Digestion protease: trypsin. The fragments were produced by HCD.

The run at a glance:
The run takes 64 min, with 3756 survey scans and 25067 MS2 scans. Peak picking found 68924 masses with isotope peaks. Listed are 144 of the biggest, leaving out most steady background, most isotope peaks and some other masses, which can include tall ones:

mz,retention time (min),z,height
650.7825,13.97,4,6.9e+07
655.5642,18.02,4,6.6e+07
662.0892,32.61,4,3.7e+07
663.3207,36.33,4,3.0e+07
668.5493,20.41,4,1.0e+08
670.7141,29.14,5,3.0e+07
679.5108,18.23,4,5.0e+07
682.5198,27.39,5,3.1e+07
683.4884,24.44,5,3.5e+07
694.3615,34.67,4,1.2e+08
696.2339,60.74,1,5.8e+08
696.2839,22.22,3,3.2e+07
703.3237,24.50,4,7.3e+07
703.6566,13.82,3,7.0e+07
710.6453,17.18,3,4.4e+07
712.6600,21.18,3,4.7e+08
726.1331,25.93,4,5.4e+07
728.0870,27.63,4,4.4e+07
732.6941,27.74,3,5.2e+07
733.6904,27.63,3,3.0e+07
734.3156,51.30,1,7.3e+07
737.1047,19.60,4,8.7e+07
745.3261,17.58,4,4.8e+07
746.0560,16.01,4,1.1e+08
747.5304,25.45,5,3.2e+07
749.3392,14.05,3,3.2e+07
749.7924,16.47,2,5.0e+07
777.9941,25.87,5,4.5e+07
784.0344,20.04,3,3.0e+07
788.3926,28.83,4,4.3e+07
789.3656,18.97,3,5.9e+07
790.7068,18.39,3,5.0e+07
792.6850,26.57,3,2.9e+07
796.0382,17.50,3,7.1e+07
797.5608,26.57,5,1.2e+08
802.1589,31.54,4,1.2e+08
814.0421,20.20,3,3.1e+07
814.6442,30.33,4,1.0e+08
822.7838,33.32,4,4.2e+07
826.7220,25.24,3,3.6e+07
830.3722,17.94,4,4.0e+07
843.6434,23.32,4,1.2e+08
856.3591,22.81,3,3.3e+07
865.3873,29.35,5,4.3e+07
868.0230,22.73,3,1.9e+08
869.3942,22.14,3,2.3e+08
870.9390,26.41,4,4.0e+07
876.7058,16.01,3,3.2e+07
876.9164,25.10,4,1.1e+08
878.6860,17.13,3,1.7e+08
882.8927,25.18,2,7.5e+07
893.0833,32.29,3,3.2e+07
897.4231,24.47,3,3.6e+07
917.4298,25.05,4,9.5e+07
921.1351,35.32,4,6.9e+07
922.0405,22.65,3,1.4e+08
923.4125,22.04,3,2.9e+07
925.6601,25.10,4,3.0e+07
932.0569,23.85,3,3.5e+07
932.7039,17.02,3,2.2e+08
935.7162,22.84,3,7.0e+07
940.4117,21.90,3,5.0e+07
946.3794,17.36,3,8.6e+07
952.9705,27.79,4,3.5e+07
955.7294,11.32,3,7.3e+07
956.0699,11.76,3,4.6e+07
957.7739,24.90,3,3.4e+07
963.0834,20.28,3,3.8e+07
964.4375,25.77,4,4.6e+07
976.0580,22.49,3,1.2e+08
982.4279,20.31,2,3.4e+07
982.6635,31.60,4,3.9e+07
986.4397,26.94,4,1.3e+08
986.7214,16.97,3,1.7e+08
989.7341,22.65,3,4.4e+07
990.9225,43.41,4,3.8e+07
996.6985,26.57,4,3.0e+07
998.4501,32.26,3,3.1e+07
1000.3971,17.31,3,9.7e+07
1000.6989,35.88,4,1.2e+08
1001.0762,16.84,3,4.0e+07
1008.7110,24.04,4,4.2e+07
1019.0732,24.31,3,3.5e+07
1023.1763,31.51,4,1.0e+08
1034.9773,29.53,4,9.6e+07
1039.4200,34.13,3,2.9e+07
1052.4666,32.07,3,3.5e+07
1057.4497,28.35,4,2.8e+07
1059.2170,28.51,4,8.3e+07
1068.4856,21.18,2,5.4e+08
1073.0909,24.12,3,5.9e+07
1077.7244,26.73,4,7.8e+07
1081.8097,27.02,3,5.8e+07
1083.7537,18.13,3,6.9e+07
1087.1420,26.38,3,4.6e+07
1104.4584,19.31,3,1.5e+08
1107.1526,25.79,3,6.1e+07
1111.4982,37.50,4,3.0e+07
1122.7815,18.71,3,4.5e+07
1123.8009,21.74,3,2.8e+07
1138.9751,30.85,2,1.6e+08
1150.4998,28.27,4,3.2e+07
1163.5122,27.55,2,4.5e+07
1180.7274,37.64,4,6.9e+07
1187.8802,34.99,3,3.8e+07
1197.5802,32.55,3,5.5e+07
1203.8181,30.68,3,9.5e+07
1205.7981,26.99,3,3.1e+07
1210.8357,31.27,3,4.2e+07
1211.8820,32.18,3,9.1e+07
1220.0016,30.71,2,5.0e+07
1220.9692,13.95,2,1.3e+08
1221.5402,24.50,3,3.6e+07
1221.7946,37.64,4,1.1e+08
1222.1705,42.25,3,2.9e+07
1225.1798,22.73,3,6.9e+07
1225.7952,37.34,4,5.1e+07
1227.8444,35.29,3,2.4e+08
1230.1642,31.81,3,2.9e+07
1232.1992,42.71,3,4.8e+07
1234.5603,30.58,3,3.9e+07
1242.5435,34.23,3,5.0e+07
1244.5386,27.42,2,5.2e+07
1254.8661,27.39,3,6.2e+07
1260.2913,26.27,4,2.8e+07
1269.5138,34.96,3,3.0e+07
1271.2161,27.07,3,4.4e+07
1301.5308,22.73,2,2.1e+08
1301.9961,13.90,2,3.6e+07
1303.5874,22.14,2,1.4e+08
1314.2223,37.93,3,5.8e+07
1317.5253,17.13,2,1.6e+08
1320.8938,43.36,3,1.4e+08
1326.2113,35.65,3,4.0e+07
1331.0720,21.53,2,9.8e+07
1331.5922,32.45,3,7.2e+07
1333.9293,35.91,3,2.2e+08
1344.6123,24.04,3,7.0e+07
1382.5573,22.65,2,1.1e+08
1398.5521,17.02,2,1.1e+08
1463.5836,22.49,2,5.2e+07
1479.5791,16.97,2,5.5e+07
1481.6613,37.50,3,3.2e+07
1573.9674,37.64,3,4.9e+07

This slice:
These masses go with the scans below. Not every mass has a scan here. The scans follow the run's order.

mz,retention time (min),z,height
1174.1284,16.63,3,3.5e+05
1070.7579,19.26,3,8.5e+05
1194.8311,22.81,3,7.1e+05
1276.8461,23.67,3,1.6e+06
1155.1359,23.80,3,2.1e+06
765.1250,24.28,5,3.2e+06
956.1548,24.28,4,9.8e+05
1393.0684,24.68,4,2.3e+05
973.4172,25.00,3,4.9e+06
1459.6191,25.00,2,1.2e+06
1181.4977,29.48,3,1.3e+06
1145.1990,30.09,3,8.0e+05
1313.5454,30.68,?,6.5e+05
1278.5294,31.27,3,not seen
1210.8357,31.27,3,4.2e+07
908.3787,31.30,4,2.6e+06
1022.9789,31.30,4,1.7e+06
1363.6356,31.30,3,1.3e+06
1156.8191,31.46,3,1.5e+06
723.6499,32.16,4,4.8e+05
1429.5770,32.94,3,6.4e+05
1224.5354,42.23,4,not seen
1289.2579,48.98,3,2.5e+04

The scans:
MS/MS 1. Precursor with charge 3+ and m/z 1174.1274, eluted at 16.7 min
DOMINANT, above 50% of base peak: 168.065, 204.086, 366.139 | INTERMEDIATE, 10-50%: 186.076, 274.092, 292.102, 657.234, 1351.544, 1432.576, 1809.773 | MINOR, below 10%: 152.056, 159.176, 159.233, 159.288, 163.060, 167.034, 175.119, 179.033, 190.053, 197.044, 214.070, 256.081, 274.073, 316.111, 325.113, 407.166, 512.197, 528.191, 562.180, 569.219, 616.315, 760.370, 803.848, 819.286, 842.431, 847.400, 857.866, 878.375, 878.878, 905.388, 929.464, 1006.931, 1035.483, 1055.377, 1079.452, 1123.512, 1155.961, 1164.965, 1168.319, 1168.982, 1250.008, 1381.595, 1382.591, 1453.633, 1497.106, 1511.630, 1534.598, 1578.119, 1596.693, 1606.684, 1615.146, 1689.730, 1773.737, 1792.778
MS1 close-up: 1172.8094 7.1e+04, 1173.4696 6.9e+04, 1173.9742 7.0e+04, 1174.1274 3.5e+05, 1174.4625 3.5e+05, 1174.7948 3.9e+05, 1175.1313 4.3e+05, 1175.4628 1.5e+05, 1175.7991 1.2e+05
ID: unassigned

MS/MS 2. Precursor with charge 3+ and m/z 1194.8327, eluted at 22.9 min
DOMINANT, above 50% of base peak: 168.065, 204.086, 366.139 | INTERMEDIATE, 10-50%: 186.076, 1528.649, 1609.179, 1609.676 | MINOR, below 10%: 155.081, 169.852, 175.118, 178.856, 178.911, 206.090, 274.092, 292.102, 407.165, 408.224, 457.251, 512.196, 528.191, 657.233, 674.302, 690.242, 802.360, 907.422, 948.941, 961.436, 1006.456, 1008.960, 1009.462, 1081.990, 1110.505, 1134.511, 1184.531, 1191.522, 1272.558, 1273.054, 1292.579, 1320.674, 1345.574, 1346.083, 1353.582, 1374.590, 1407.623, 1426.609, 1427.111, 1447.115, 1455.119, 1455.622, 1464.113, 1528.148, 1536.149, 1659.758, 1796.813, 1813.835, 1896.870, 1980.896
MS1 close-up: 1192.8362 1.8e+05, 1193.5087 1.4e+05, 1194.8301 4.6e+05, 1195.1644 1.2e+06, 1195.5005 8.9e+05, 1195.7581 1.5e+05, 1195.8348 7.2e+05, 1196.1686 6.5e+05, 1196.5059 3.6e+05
ID: GPPGVNGTQGFQGC[Carbamidomethyl]PGQR, glycosylated (about 1769 Da of glycan, composition uncertain)
ID confidence: probable
Ion assignments: y1 +R (175.118); y4 +PGQ (457.251); y6 +GC[Carbamidomethyl] (674.302); y7 +Q (802.360); y9 +GF (1006.456); y10 +Q (1134.511); y12 +GT (1292.579); y16 (1659.758); b2 +GP (155.081); b5 +PGV (408.224); oxonium HexNAc-2H2O (168.065); oxonium HexNAc-H2O (186.076); oxonium HexNAc (204.086); oxonium HexHexNAc (366.139); oxonium HexHexNAcFuc (512.196); oxonium Hex2HexNAc (528.191); Y0++ (907.422); Y1++ (1008.960); Y1+Fuc++ (1081.990); Y2++ (1110.505); Y3++ (1191.522); Y4++ (1272.558); Y5++ (1353.582); Y0 (1813.835); Y1++ iso1 (1009.462); Y4++ iso1 (1273.054)

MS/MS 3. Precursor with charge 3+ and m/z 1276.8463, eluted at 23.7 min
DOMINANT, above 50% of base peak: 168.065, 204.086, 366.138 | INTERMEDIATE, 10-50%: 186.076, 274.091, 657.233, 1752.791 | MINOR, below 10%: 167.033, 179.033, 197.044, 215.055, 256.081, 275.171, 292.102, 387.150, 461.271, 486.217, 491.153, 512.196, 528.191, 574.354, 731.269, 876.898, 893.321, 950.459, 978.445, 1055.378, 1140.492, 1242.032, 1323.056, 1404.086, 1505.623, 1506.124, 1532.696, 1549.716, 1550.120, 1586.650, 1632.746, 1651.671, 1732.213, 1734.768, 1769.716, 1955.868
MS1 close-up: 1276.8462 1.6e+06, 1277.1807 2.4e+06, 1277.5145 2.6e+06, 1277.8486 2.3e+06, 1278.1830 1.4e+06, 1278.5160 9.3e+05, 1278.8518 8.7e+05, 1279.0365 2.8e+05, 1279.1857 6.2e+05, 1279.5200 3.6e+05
ID: EDAAVNC[Carbamidomethyl]TDISVQK with an N-glycan of about 2279 Da, composition not settled
ID confidence: probable
Ion assignments: y2 +QK (275.171); y4 +SV (461.271); y5 +I (574.354); y8 +C[Carbamidomethyl]TD (950.459); b4 (387.150); b5 +V (486.217); oxonium HexNAc-2H2O (168.065); oxonium HexNAc-H2O (186.076); oxonium HexNAc (204.086); oxonium NeuAc-H2O (274.091); oxonium NeuAc (292.102); oxonium HexHexNAc (366.138); oxonium Hex2HexNAc (528.191); oxonium HexHexNAcNeuAc (657.233); Y1++ (876.898); Y2++ (978.445); Y4++ (1140.492); Y0 (1549.716); Y1 (1752.791); Y2 (1955.868); int NC[Carbamidomethyl]TD (491.153)

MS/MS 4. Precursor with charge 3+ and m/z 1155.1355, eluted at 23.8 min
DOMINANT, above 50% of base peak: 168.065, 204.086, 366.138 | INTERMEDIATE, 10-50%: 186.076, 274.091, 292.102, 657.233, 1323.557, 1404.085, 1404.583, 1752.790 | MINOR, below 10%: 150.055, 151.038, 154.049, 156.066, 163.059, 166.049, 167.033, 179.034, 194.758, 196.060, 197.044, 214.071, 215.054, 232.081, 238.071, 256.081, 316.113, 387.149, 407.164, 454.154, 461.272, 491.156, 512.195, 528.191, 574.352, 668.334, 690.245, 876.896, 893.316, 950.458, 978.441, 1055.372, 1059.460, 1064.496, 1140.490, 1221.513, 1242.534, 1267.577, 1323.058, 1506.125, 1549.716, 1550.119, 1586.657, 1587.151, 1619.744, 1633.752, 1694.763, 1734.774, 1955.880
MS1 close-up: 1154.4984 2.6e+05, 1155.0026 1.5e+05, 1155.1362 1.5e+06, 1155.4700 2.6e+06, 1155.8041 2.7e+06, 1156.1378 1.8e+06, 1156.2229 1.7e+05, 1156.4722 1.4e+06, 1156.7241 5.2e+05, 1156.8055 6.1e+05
ID: EDAAVNC[Carbamidomethyl]TDISVQK carrying about 1914 Da of N-glycan of unsettled composition
ID confidence: probable
Ion assignments: y4 (461.272); y5 +I (574.352); y8 +C[Carbamidomethyl]TD (950.458); y9 +N (1064.496); b3 +EDA (316.113); b4 +A (387.149); oxonium HexNAc-2H2O (168.065); oxonium HexNAc-H2O (186.076); oxonium HexNAc (204.086); oxonium NeuAc-H2O (274.091); oxonium NeuAc (292.102); oxonium HexHexNAc (366.138); oxonium Hex2HexNAc (528.191); oxonium HexHexNAcNeuAc (657.233); Y1++ (876.896); Y2++ (978.441); Y3++ (1059.460); Y4++ (1140.490); Y5++ (1221.513); Y0 (1549.716); Y1 (1752.790); Y2 (1955.880); int NC[Carbamidomethyl]TD (491.156)

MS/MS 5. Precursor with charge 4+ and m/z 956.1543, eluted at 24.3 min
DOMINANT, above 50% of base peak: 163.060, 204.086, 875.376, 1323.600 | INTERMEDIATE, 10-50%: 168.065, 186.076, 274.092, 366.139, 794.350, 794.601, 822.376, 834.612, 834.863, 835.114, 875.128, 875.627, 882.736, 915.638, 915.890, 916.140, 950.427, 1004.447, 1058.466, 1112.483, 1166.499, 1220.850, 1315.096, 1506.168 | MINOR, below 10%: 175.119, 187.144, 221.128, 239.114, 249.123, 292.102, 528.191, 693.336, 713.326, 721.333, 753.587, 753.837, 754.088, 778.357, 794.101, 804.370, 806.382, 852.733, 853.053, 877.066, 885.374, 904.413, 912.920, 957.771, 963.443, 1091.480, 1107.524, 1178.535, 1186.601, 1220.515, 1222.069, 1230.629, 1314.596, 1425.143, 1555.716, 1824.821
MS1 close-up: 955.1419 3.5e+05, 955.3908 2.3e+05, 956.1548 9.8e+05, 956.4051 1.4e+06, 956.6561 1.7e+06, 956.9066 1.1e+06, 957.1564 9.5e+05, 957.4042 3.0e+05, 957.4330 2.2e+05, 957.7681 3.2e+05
ID: FTFTSHTPGDHQIC[Carbamidomethyl]LHSNSTR carrying about 1378 Da of N-glycan of unsettled composition
ID confidence: probable
Ion assignments: y1 +R (175.119); b2 +FT (249.123); b6 (721.333); b7 +T (822.376); b10 +PGD (1091.480); b7-H2O (804.370); a2 (221.128); a6 (693.336); oxonium HexNAc-2H2O (168.065); oxonium HexNAc-H2O (186.076); oxonium HexNAc (204.086); oxonium HexHexNAc (366.139); oxonium Hex2HexNAc (528.191); Y3++++ (753.587); Y4++++ (794.101); Y5++++ (834.612); Y1+++ (882.736); Y2+++ (950.427); Y3+++ (1004.447); Y4+++ (1058.466); Y5+++ (1112.483); Y0++ (1222.069); Y1++ (1323.600); Y2++ (1425.143); Y3++ (1506.168); int HT (239.114); Y3++++ iso1 (753.837); Y3++++ iso2 (754.088); Y4++++ iso1 (794.350); Y4++++ iso2 (794.601); Y5++++ iso1 (834.863); Y5++++ iso2 (835.114)

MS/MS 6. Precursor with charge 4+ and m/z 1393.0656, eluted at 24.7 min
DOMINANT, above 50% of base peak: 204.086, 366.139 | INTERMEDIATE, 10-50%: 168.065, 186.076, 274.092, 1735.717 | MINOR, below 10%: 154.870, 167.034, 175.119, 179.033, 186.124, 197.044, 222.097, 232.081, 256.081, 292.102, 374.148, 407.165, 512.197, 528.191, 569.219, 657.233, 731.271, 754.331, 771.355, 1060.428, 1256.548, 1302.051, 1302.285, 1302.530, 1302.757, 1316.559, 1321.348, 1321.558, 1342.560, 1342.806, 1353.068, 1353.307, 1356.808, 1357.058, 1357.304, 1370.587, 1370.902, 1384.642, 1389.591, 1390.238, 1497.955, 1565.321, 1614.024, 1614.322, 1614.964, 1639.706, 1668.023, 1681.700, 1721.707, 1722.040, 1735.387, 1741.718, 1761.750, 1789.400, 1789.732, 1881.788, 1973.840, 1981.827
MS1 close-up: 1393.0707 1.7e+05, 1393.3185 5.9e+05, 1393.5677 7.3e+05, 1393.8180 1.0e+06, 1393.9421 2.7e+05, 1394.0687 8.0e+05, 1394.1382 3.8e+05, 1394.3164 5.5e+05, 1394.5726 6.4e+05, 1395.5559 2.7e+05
ID: no confident match

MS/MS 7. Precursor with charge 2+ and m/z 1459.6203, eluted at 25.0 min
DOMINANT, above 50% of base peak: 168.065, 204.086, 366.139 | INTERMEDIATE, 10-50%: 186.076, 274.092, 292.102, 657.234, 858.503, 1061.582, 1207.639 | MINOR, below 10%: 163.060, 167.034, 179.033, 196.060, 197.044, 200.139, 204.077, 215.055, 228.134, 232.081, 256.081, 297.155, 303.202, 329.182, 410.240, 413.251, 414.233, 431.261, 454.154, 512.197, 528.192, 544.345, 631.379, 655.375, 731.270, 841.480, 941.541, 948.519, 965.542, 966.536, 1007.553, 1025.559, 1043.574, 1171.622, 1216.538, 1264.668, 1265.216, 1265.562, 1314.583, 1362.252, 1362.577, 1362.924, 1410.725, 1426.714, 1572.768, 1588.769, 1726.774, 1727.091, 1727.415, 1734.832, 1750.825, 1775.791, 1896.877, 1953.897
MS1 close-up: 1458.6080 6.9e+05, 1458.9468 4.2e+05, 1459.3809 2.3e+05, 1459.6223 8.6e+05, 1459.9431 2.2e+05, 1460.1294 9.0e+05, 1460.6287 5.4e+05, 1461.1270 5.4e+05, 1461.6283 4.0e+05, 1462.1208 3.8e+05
ID: N[Glycan:HexNAc4Hex5Fuc1NeuAc1]LSIQVGK
ID confidence: probable
Ion assignments: y3 +VGK (303.202); y4 +Q (431.261); y5 +I (544.345); y6 +S (631.379); b2 +NL (228.134); b6 (655.375); y4-H2O (413.251); y4-NH3 (414.233); b3-H2O (297.155); b4-H2O (410.240); a2 (200.139); oxonium HexNAc-2H2O (168.065); oxonium HexNAc-H2O (186.076); oxonium HexNAc (204.086); oxonium NeuAc-H2O (274.092); oxonium NeuAc (292.102); oxonium HexHexNAc (366.139); oxonium HexHexNAcFuc (512.197); oxonium Hex2HexNAc (528.192); oxonium HexHexNAcNeuAc (657.234); Y0 (858.503); Y1 (1061.582); Y1+Fuc (1207.639); Y2 (1264.668); Y2+Fuc (1410.725); Y3 (1426.714); Y4 (1588.769); Y5 (1750.825); int SIQ (329.182)

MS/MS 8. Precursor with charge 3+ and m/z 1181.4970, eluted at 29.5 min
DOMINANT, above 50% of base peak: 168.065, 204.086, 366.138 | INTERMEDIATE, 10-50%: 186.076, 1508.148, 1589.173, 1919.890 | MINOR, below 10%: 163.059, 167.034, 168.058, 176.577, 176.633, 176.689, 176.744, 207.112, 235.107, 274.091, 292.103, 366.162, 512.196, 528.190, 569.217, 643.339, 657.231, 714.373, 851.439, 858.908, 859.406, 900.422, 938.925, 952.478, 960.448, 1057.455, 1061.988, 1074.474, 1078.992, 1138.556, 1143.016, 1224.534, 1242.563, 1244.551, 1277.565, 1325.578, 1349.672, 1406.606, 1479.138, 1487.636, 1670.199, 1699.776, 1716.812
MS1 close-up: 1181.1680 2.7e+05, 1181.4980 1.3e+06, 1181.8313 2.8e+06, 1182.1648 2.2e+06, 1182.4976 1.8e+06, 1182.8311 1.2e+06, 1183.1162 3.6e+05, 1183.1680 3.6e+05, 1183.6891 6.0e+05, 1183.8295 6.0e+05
ID: SFMVNWTHAPGNVEK plus an N-glycan near 1826 Da; its composition is open
ID confidence: probable
Ion assignments: y6 (643.339); y7 +A (714.373); y8 +H (851.439); y9 +T (952.478); y10 +W (1138.556); b2 +SF (235.107); b9 (1074.474); b9-NH3 (1057.455); a2 (207.112); oxonium HexNAc-2H2O (168.065); oxonium HexNAc-H2O (186.076); oxonium HexNAc (204.086); oxonium HexHexNAc (366.138); oxonium Hex2HexNAc (528.190); Y0++ (858.908); Y1++ (960.448); Y2++ (1061.988); Y3++ (1143.016); Y0 (1716.812); Y1 (1919.890); Y0++ iso1 (859.406)

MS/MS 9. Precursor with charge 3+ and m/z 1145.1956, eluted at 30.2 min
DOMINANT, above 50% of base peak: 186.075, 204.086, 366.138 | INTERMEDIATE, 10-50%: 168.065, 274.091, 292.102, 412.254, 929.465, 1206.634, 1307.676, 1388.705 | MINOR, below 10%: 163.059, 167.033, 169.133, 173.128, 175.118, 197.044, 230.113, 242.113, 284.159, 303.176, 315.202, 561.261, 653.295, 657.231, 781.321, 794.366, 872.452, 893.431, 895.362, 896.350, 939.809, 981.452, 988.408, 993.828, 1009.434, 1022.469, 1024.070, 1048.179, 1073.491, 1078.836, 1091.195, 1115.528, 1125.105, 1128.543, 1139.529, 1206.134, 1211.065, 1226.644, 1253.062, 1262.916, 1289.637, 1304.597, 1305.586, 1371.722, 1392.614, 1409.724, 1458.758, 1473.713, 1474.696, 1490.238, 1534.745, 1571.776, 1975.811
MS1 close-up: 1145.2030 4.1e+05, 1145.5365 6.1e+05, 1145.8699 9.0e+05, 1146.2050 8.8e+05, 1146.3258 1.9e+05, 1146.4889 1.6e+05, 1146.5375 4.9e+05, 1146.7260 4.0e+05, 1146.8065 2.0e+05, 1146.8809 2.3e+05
ID: SATVKPGAVGAGEFVSPC[Carbamidomethyl]ESGDNTGEPSALEEQR
ID confidence: possible
Ion assignments: y1 +R (175.118); y2 +Q (303.176); y4 +EE (561.261); y8 (929.465); y10 +GE (1115.528); y18 (1975.811); y18++ (988.408); b15 (1371.722); b16 +S (1458.758); b26++ (1253.062); b3-H2O (242.113); b6-NH3++ (284.159); p-NH3+++ (1139.529)

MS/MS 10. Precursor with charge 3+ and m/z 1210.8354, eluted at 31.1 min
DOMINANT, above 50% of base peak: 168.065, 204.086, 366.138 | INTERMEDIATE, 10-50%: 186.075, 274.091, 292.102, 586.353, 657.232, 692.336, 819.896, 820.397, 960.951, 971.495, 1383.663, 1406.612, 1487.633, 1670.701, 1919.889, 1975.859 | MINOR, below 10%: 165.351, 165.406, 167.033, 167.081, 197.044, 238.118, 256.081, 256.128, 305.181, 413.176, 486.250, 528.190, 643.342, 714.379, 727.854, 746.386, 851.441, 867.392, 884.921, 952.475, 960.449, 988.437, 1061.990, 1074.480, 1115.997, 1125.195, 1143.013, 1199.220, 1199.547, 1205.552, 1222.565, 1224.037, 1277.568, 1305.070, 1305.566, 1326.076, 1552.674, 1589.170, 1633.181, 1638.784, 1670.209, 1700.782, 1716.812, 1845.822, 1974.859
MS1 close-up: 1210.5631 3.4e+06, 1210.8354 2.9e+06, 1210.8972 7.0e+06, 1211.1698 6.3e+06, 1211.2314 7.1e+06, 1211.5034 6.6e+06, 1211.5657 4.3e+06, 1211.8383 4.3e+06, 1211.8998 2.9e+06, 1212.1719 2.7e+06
ID: SFMVN[Glycan:HexNAc4Hex5NeuAc1]WTHAPGNVEK
ID confidence: probable
Ion assignments: y6 (643.342); y7 +A (714.379); y8 +H (851.441); y9 +T (952.475); b9 (1074.480); b14-H2O (1552.674); oxonium HexNAc-2H2O (168.065); oxonium HexNAc-H2O (186.075); oxonium HexNAc (204.086); oxonium NeuAc-H2O (274.091); oxonium NeuAc (292.102); oxonium HexHexNAc (366.138); oxonium Hex2HexNAc (528.190); oxonium HexHexNAcNeuAc (657.232); Y1++ (960.449); Y2++ (1061.990); Y3++ (1143.013); Y4++ (1224.037); Y5++ (1305.070); Y0 (1716.812); Y1 (1919.889); Y1++ iso1 (960.951); Y5++ iso1 (1305.566)

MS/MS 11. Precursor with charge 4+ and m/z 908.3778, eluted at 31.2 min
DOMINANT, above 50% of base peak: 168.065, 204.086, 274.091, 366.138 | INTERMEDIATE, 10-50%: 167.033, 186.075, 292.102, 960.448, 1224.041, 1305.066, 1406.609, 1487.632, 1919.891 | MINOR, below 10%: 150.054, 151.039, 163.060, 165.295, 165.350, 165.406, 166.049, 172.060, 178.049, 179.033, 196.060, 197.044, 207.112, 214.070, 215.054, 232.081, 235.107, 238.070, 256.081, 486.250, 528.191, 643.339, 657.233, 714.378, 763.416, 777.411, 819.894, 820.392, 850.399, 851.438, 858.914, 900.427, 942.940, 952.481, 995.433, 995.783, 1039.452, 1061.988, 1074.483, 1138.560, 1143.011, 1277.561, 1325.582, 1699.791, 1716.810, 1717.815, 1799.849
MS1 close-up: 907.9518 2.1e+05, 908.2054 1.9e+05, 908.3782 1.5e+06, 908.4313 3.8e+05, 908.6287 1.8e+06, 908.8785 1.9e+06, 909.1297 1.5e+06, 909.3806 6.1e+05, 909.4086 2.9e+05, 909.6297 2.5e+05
ID: SFMVN[Glycan:HexNAc4Hex5NeuAc1]WTHAPGNVEK
ID confidence: probable
Ion assignments: y6 (643.339); y7 +A (714.378); y8 +H (851.438); y9 +T (952.481); y10 +W (1138.560); b2 +SF (235.107); b9 (1074.483); a2 (207.112); oxonium HexNAc-2H2O (168.065); oxonium HexNAc-H2O (186.075); oxonium HexNAc (204.086); oxonium NeuAc-H2O (274.091); oxonium NeuAc (292.102); oxonium HexHexNAc (366.138); oxonium Hex2HexNAc (528.191); oxonium HexHexNAcNeuAc (657.233); Y0++ (858.914); Y1++ (960.448); Y2++ (1061.988); Y3++ (1143.011); Y4++ (1224.041); Y5++ (1305.066); Y0 (1716.810); Y1 (1919.891); Y0 iso1 (1717.815)

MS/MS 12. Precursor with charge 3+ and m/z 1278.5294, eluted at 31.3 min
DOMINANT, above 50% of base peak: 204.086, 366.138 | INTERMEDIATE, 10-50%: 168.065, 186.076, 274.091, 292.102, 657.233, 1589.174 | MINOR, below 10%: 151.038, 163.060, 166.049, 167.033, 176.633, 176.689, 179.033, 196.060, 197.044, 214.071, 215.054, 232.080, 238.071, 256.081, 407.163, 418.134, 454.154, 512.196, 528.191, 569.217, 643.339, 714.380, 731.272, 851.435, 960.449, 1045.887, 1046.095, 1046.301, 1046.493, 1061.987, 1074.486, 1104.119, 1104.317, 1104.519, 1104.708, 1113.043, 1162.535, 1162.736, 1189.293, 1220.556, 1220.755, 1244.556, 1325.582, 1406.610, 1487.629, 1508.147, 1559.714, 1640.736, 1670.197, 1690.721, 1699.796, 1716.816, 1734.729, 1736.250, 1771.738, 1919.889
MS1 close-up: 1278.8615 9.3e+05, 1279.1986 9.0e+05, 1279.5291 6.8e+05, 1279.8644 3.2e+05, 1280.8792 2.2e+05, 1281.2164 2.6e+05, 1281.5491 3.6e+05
ID: SFMVNWTHAPGNVEK plus an N-glycan near 2117 Da; its composition is open
ID confidence: probable
Ion assignments: y6 (643.339); y7 +A (714.380); y8 +H (851.435); b9 (1074.486); b12-NH3 (1325.582); a9 (1046.493); oxonium HexNAc-2H2O (168.065); oxonium HexNAc-H2O (186.076); oxonium HexNAc (204.086); oxonium NeuAc-H2O (274.091); oxonium NeuAc (292.102); oxonium HexHexNAc (366.138); oxonium Hex2HexNAc (528.191); oxonium HexHexNAcNeuAc (657.233); Y1++ (960.449); Y2++ (1061.987); Y0 (1716.816); Y1 (1919.889)

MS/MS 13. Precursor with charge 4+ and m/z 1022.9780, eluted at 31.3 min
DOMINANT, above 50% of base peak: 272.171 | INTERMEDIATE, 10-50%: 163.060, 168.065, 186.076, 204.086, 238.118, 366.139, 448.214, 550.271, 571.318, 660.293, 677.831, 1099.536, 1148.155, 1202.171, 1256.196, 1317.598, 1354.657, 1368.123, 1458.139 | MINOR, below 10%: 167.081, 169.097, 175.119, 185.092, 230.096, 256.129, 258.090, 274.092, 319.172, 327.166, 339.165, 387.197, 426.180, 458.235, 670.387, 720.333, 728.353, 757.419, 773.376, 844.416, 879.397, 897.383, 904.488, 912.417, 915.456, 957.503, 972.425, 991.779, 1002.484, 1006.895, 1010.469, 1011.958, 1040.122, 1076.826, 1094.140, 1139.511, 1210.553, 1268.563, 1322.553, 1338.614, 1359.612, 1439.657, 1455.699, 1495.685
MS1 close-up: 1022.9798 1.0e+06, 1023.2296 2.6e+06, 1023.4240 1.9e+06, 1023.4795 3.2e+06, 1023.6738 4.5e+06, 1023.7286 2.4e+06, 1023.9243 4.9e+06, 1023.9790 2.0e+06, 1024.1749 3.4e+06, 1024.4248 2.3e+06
ID: SSPC[Carbamidomethyl]HSQLLEAQTPEASQASPC[Carbamidomethyl]PAVTPSAPSAALPDEGSR
ID confidence: probable
Ion assignments: y1 +R (175.119); y3 +GS (319.172); y4 +E (448.214); y6 +PD (660.293); y7 +L (773.376); y7++ (387.197); y8 +A (844.416); y9 +A (915.456); y9++ (458.235); y10 +S (1002.484); y11 +P (1099.536); y11++ (550.271); y14 +PSA (1354.657); y14++ (677.831); y15 +T (1455.699); y15++ (728.353); b8 (897.383); b9 +L (1010.469); b10 +E (1139.511); b11 +A (1210.553); b12 +Q (1338.614); b13 +T (1439.657); b13++ (720.333); b17++ (912.417); b19++ +QA (1011.958); b25++ (1317.598); b26++ +T (1368.123); b29++ +PSA (1495.685); b26-NH3++ (1359.612); int SP-H2O (167.081); int PA (169.097); int SP (185.092); int PC[Carbamidomethyl]-CO (230.096); int ASP-H2O (238.118); int ASP (256.129); int PC[Carbamidomethyl] (258.090); int QTP (327.166); int PC[Carbamidomethyl]PA (426.180)

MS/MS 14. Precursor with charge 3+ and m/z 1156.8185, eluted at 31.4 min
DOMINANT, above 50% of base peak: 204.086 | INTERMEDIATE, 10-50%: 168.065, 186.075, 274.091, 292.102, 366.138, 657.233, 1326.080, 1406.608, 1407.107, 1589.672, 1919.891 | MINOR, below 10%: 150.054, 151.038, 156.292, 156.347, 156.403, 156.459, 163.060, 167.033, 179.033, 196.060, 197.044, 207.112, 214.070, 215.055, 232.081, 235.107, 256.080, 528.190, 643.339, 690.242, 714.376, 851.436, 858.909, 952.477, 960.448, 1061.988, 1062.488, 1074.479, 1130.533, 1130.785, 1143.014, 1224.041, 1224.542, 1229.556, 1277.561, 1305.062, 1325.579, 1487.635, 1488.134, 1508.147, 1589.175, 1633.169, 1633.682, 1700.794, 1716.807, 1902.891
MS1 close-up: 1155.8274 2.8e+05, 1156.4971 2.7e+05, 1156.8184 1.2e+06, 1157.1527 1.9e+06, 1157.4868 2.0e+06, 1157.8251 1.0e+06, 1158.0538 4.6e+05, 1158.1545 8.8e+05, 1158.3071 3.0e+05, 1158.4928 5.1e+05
ID: SFMVN[Glycan:HexNAc4Hex4NeuAc1]WTHAPGNVEK
ID confidence: probable
Ion assignments: y6 (643.339); y7 +A (714.376); y8 +H (851.436); y9 +T (952.477); b2 +SF (235.107); b9 (1074.479); b12-NH3 (1325.579); a2 (207.112); oxonium HexNAc-2H2O (168.065); oxonium HexNAc-H2O (186.075); oxonium HexNAc (204.086); oxonium NeuAc-H2O (274.091); oxonium NeuAc (292.102); oxonium HexHexNAc (366.138); oxonium Hex2HexNAc (528.190); oxonium HexHexNAcNeuAc (657.233); Y0++ (858.909); Y1++ (960.448); Y2++ (1061.988); Y3++ (1143.014); Y4++ (1224.041); Y5++ (1305.062); Y0 (1716.807); Y1 (1919.891); Y2++ iso1 (1062.488); Y4++ iso1 (1224.542)

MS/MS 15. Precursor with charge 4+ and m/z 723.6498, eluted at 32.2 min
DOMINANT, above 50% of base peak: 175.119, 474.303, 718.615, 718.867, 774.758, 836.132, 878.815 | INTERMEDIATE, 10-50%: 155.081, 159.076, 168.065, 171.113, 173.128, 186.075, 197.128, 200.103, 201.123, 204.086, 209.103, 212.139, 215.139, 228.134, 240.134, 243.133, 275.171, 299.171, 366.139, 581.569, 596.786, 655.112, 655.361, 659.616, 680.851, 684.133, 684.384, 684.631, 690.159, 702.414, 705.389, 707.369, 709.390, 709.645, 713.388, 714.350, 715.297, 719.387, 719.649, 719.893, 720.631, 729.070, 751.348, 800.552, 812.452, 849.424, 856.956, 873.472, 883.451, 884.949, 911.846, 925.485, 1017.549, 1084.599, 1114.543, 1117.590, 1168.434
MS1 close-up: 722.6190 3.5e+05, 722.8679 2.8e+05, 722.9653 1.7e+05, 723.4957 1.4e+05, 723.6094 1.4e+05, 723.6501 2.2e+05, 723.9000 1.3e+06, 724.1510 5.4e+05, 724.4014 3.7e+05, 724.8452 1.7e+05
ID: GTVQALHATGARVVAVSRTQADLDSLVR
ID confidence: probable
Ion assignments: y1 +R (175.119); y4 +SLV (474.303); y6 +LD (702.414); y10 (1117.590); y20+++ (705.389); y21+++ +A (729.070); y22+++ +H (774.758); y23+++ +L (812.452); y24+++ +A (836.132); y25+++ +Q (878.815); y26+++ +V (911.846); y26++++ (684.133); y27++++ +T (709.390); b2 +GT (159.076); b26+++ (873.472); y21-NH3++ (1084.599); b3-H2O (240.134); p-NH3++++ (719.387); int VQA (299.171); y26++++ iso1 (684.384); y26++++ iso2 (684.631); y27++++ iso1 (709.645)

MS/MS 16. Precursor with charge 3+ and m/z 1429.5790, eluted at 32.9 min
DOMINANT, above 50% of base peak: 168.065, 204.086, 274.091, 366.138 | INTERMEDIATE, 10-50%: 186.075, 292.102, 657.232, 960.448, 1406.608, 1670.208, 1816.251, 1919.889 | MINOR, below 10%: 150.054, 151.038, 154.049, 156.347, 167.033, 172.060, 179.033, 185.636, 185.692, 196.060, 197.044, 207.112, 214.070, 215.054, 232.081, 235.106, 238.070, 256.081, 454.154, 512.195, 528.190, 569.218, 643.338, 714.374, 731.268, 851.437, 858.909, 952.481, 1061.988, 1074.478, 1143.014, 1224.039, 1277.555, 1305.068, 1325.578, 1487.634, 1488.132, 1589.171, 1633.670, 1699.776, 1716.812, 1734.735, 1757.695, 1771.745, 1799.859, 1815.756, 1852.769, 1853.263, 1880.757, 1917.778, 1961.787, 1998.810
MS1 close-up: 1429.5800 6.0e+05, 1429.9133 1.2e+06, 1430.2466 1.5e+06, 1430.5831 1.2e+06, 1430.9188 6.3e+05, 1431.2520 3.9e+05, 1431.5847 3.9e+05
ID: SFMVNWTHAPGNVEK, glycosylated (about 2570 Da of glycan, composition uncertain)
ID confidence: probable
Ion assignments: y6 (643.338); y7 +A (714.374); y8 +H (851.437); y9 +T (952.481); b2 +SF (235.106); b9 (1074.478); b12-NH3 (1325.578); a2 (207.112); oxonium HexNAc-2H2O (168.065); oxonium HexNAc-H2O (186.075); oxonium HexNAc (204.086); oxonium NeuAc-H2O (274.091); oxonium NeuAc (292.102); oxonium HexHexNAc (366.138); oxonium Hex2HexNAc (528.190); oxonium HexHexNAcNeuAc (657.232); Y0++ (858.909); Y1++ (960.448); Y2++ (1061.988); Y3++ (1143.014); Y4++ (1224.039); Y5++ (1305.068); Y0 (1716.812); Y1 (1919.889)

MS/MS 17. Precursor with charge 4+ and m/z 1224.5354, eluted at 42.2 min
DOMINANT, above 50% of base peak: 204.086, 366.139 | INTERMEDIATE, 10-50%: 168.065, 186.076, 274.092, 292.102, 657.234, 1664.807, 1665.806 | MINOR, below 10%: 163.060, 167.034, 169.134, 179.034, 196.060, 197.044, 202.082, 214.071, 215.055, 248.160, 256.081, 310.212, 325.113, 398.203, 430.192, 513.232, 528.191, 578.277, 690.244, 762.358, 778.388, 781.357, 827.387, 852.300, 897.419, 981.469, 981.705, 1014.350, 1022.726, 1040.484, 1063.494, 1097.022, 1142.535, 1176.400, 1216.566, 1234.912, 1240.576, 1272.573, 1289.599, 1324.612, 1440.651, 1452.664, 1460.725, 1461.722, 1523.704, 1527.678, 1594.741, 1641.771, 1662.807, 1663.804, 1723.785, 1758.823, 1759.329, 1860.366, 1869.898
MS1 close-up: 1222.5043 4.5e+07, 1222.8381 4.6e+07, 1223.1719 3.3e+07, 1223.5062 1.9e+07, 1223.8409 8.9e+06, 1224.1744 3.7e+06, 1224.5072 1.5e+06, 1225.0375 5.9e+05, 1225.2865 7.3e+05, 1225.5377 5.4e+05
ID: SNLDPSNVDSLFYAAQASQALSGC[Carbamidomethyl]EISISNETK plus an N-glycan near 1378 Da; its composition is open
ID confidence: probable
Ion assignments: y2 +TK (248.160); y5 +SNE (578.277); y7 +SI (778.388); y12 (1324.612); b2 +SN (202.082); b4 +LD (430.192); b8 (827.387); b11 +DSL (1142.535); b12 +F (1289.599); b13 +Y (1452.664); b14 +A (1523.704); b15 +A (1594.741); b12-NH3 (1272.573); oxonium HexNAc-2H2O (168.065); oxonium HexNAc-H2O (186.076); oxonium HexNAc (204.086); oxonium HexHexNAc (366.139); oxonium Hex2HexNAc (528.191); Y1+++ (1240.576); Y0++ (1758.823); Y1++ (1860.366); int PSNV (398.203); int PSNVD (513.232); Y0++ iso1 (1759.329)

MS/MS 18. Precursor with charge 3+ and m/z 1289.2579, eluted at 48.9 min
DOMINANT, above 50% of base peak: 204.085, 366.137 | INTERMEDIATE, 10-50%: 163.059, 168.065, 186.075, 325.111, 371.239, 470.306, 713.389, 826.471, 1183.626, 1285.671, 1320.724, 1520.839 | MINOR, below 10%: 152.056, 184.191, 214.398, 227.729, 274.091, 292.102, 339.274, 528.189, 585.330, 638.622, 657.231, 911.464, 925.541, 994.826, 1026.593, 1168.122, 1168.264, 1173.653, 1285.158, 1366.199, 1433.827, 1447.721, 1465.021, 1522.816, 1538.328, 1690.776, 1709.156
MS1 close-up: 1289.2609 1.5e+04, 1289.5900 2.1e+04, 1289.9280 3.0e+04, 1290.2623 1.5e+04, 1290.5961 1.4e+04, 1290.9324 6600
ID: VSNQTLSLFFTVLQDVPVR, glycosylated (about 1703 Da of glycan, composition uncertain)
ID confidence: probable
Ion assignments: y3 +PVR (371.239); y4 +V (470.306); y5 +D (585.330); y6 +Q (713.389); y7 +L (826.471); y8 +V (925.541); y9 +T (1026.593); y10 +F (1173.653); y11 +F (1320.724); y13 +SL (1520.839); oxonium HexNAc-2H2O (168.065); oxonium HexNAc-H2O (186.075); oxonium HexNAc (204.085); oxonium HexHexNAc (366.137); oxonium Hex2HexNAc (528.189); Y1++ (1183.626); Y2++ (1285.158); Y3++ (1366.199)

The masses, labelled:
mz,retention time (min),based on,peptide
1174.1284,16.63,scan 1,no label
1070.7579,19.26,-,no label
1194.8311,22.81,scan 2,"GPPGVNGTQGFQGC[Carbamidomethyl]PGQR with an N-glycan of about 1769 Da, composition not settled"
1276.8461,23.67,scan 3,"EDAAVNC[Carbamidomethyl]TDISVQK, glycosylated (about 2279 Da of glycan, composition uncertain)"
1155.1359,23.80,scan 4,EDAAVNC[Carbamidomethyl]TDISVQK carrying about 1914 Da of N-glycan of unsettled composition
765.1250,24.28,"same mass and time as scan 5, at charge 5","FTFTSHTPGDHQIC[Carbamidomethyl]LHSNSTR with an N-glycan of about 1378 Da, composition not settled"
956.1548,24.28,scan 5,FTFTSHTPGDHQIC[Carbamidomethyl]LHSNSTR plus an N-glycan near 1378 Da; its composition is open
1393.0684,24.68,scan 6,no label
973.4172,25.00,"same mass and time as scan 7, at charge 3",N[Glycan:HexNAc4Hex5Fuc1NeuAc1]LSIQVGK
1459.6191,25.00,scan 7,N[Glycan:HexNAc4Hex5Fuc1NeuAc1]LSIQVGK
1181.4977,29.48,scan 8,"SFMVNWTHAPGNVEK with an N-glycan of about 1826 Da, composition not settled"
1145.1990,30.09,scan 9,SATVKPGAVGAGEFVSPC[Carbamidomethyl]ESGDNTGEPSALEEQR (uncertain)
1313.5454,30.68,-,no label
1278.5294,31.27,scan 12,SFMVNWTHAPGNVEK plus an N-glycan near 2117 Da; its composition is open
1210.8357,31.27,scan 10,SFMVN[Glycan:HexNAc4Hex5NeuAc1]WTHAPGNVEK
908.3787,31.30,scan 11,SFMVN[Glycan:HexNAc4Hex5NeuAc1]WTHAPGNVEK
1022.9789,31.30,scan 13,SSPC[Carbamidomethyl]HSQLLEAQTPEASQASPC[Carbamidomethyl]PAVTPSAPSAALPDEGSR
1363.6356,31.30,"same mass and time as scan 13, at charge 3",SSPC[Carbamidomethyl]HSQLLEAQTPEASQASPC[Carbamidomethyl]PAVTPSAPSAALPDEGSR
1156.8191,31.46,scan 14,SFMVN[Glycan:HexNAc4Hex4NeuAc1]WTHAPGNVEK
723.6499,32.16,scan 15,GTVQALHATGARVVAVSRTQADLDSLVR
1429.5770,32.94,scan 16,SFMVNWTHAPGNVEK carrying about 2570 Da of N-glycan of unsettled composition
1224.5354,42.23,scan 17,"SNLDPSNVDSLFYAAQASQALSGC[Carbamidomethyl]EISISNETK with an N-glycan of about 1378 Da, composition not settled"
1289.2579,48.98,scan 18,VSNQTLSLFFTVLQDVPVR plus an N-glycan near 1703 Da; its composition is open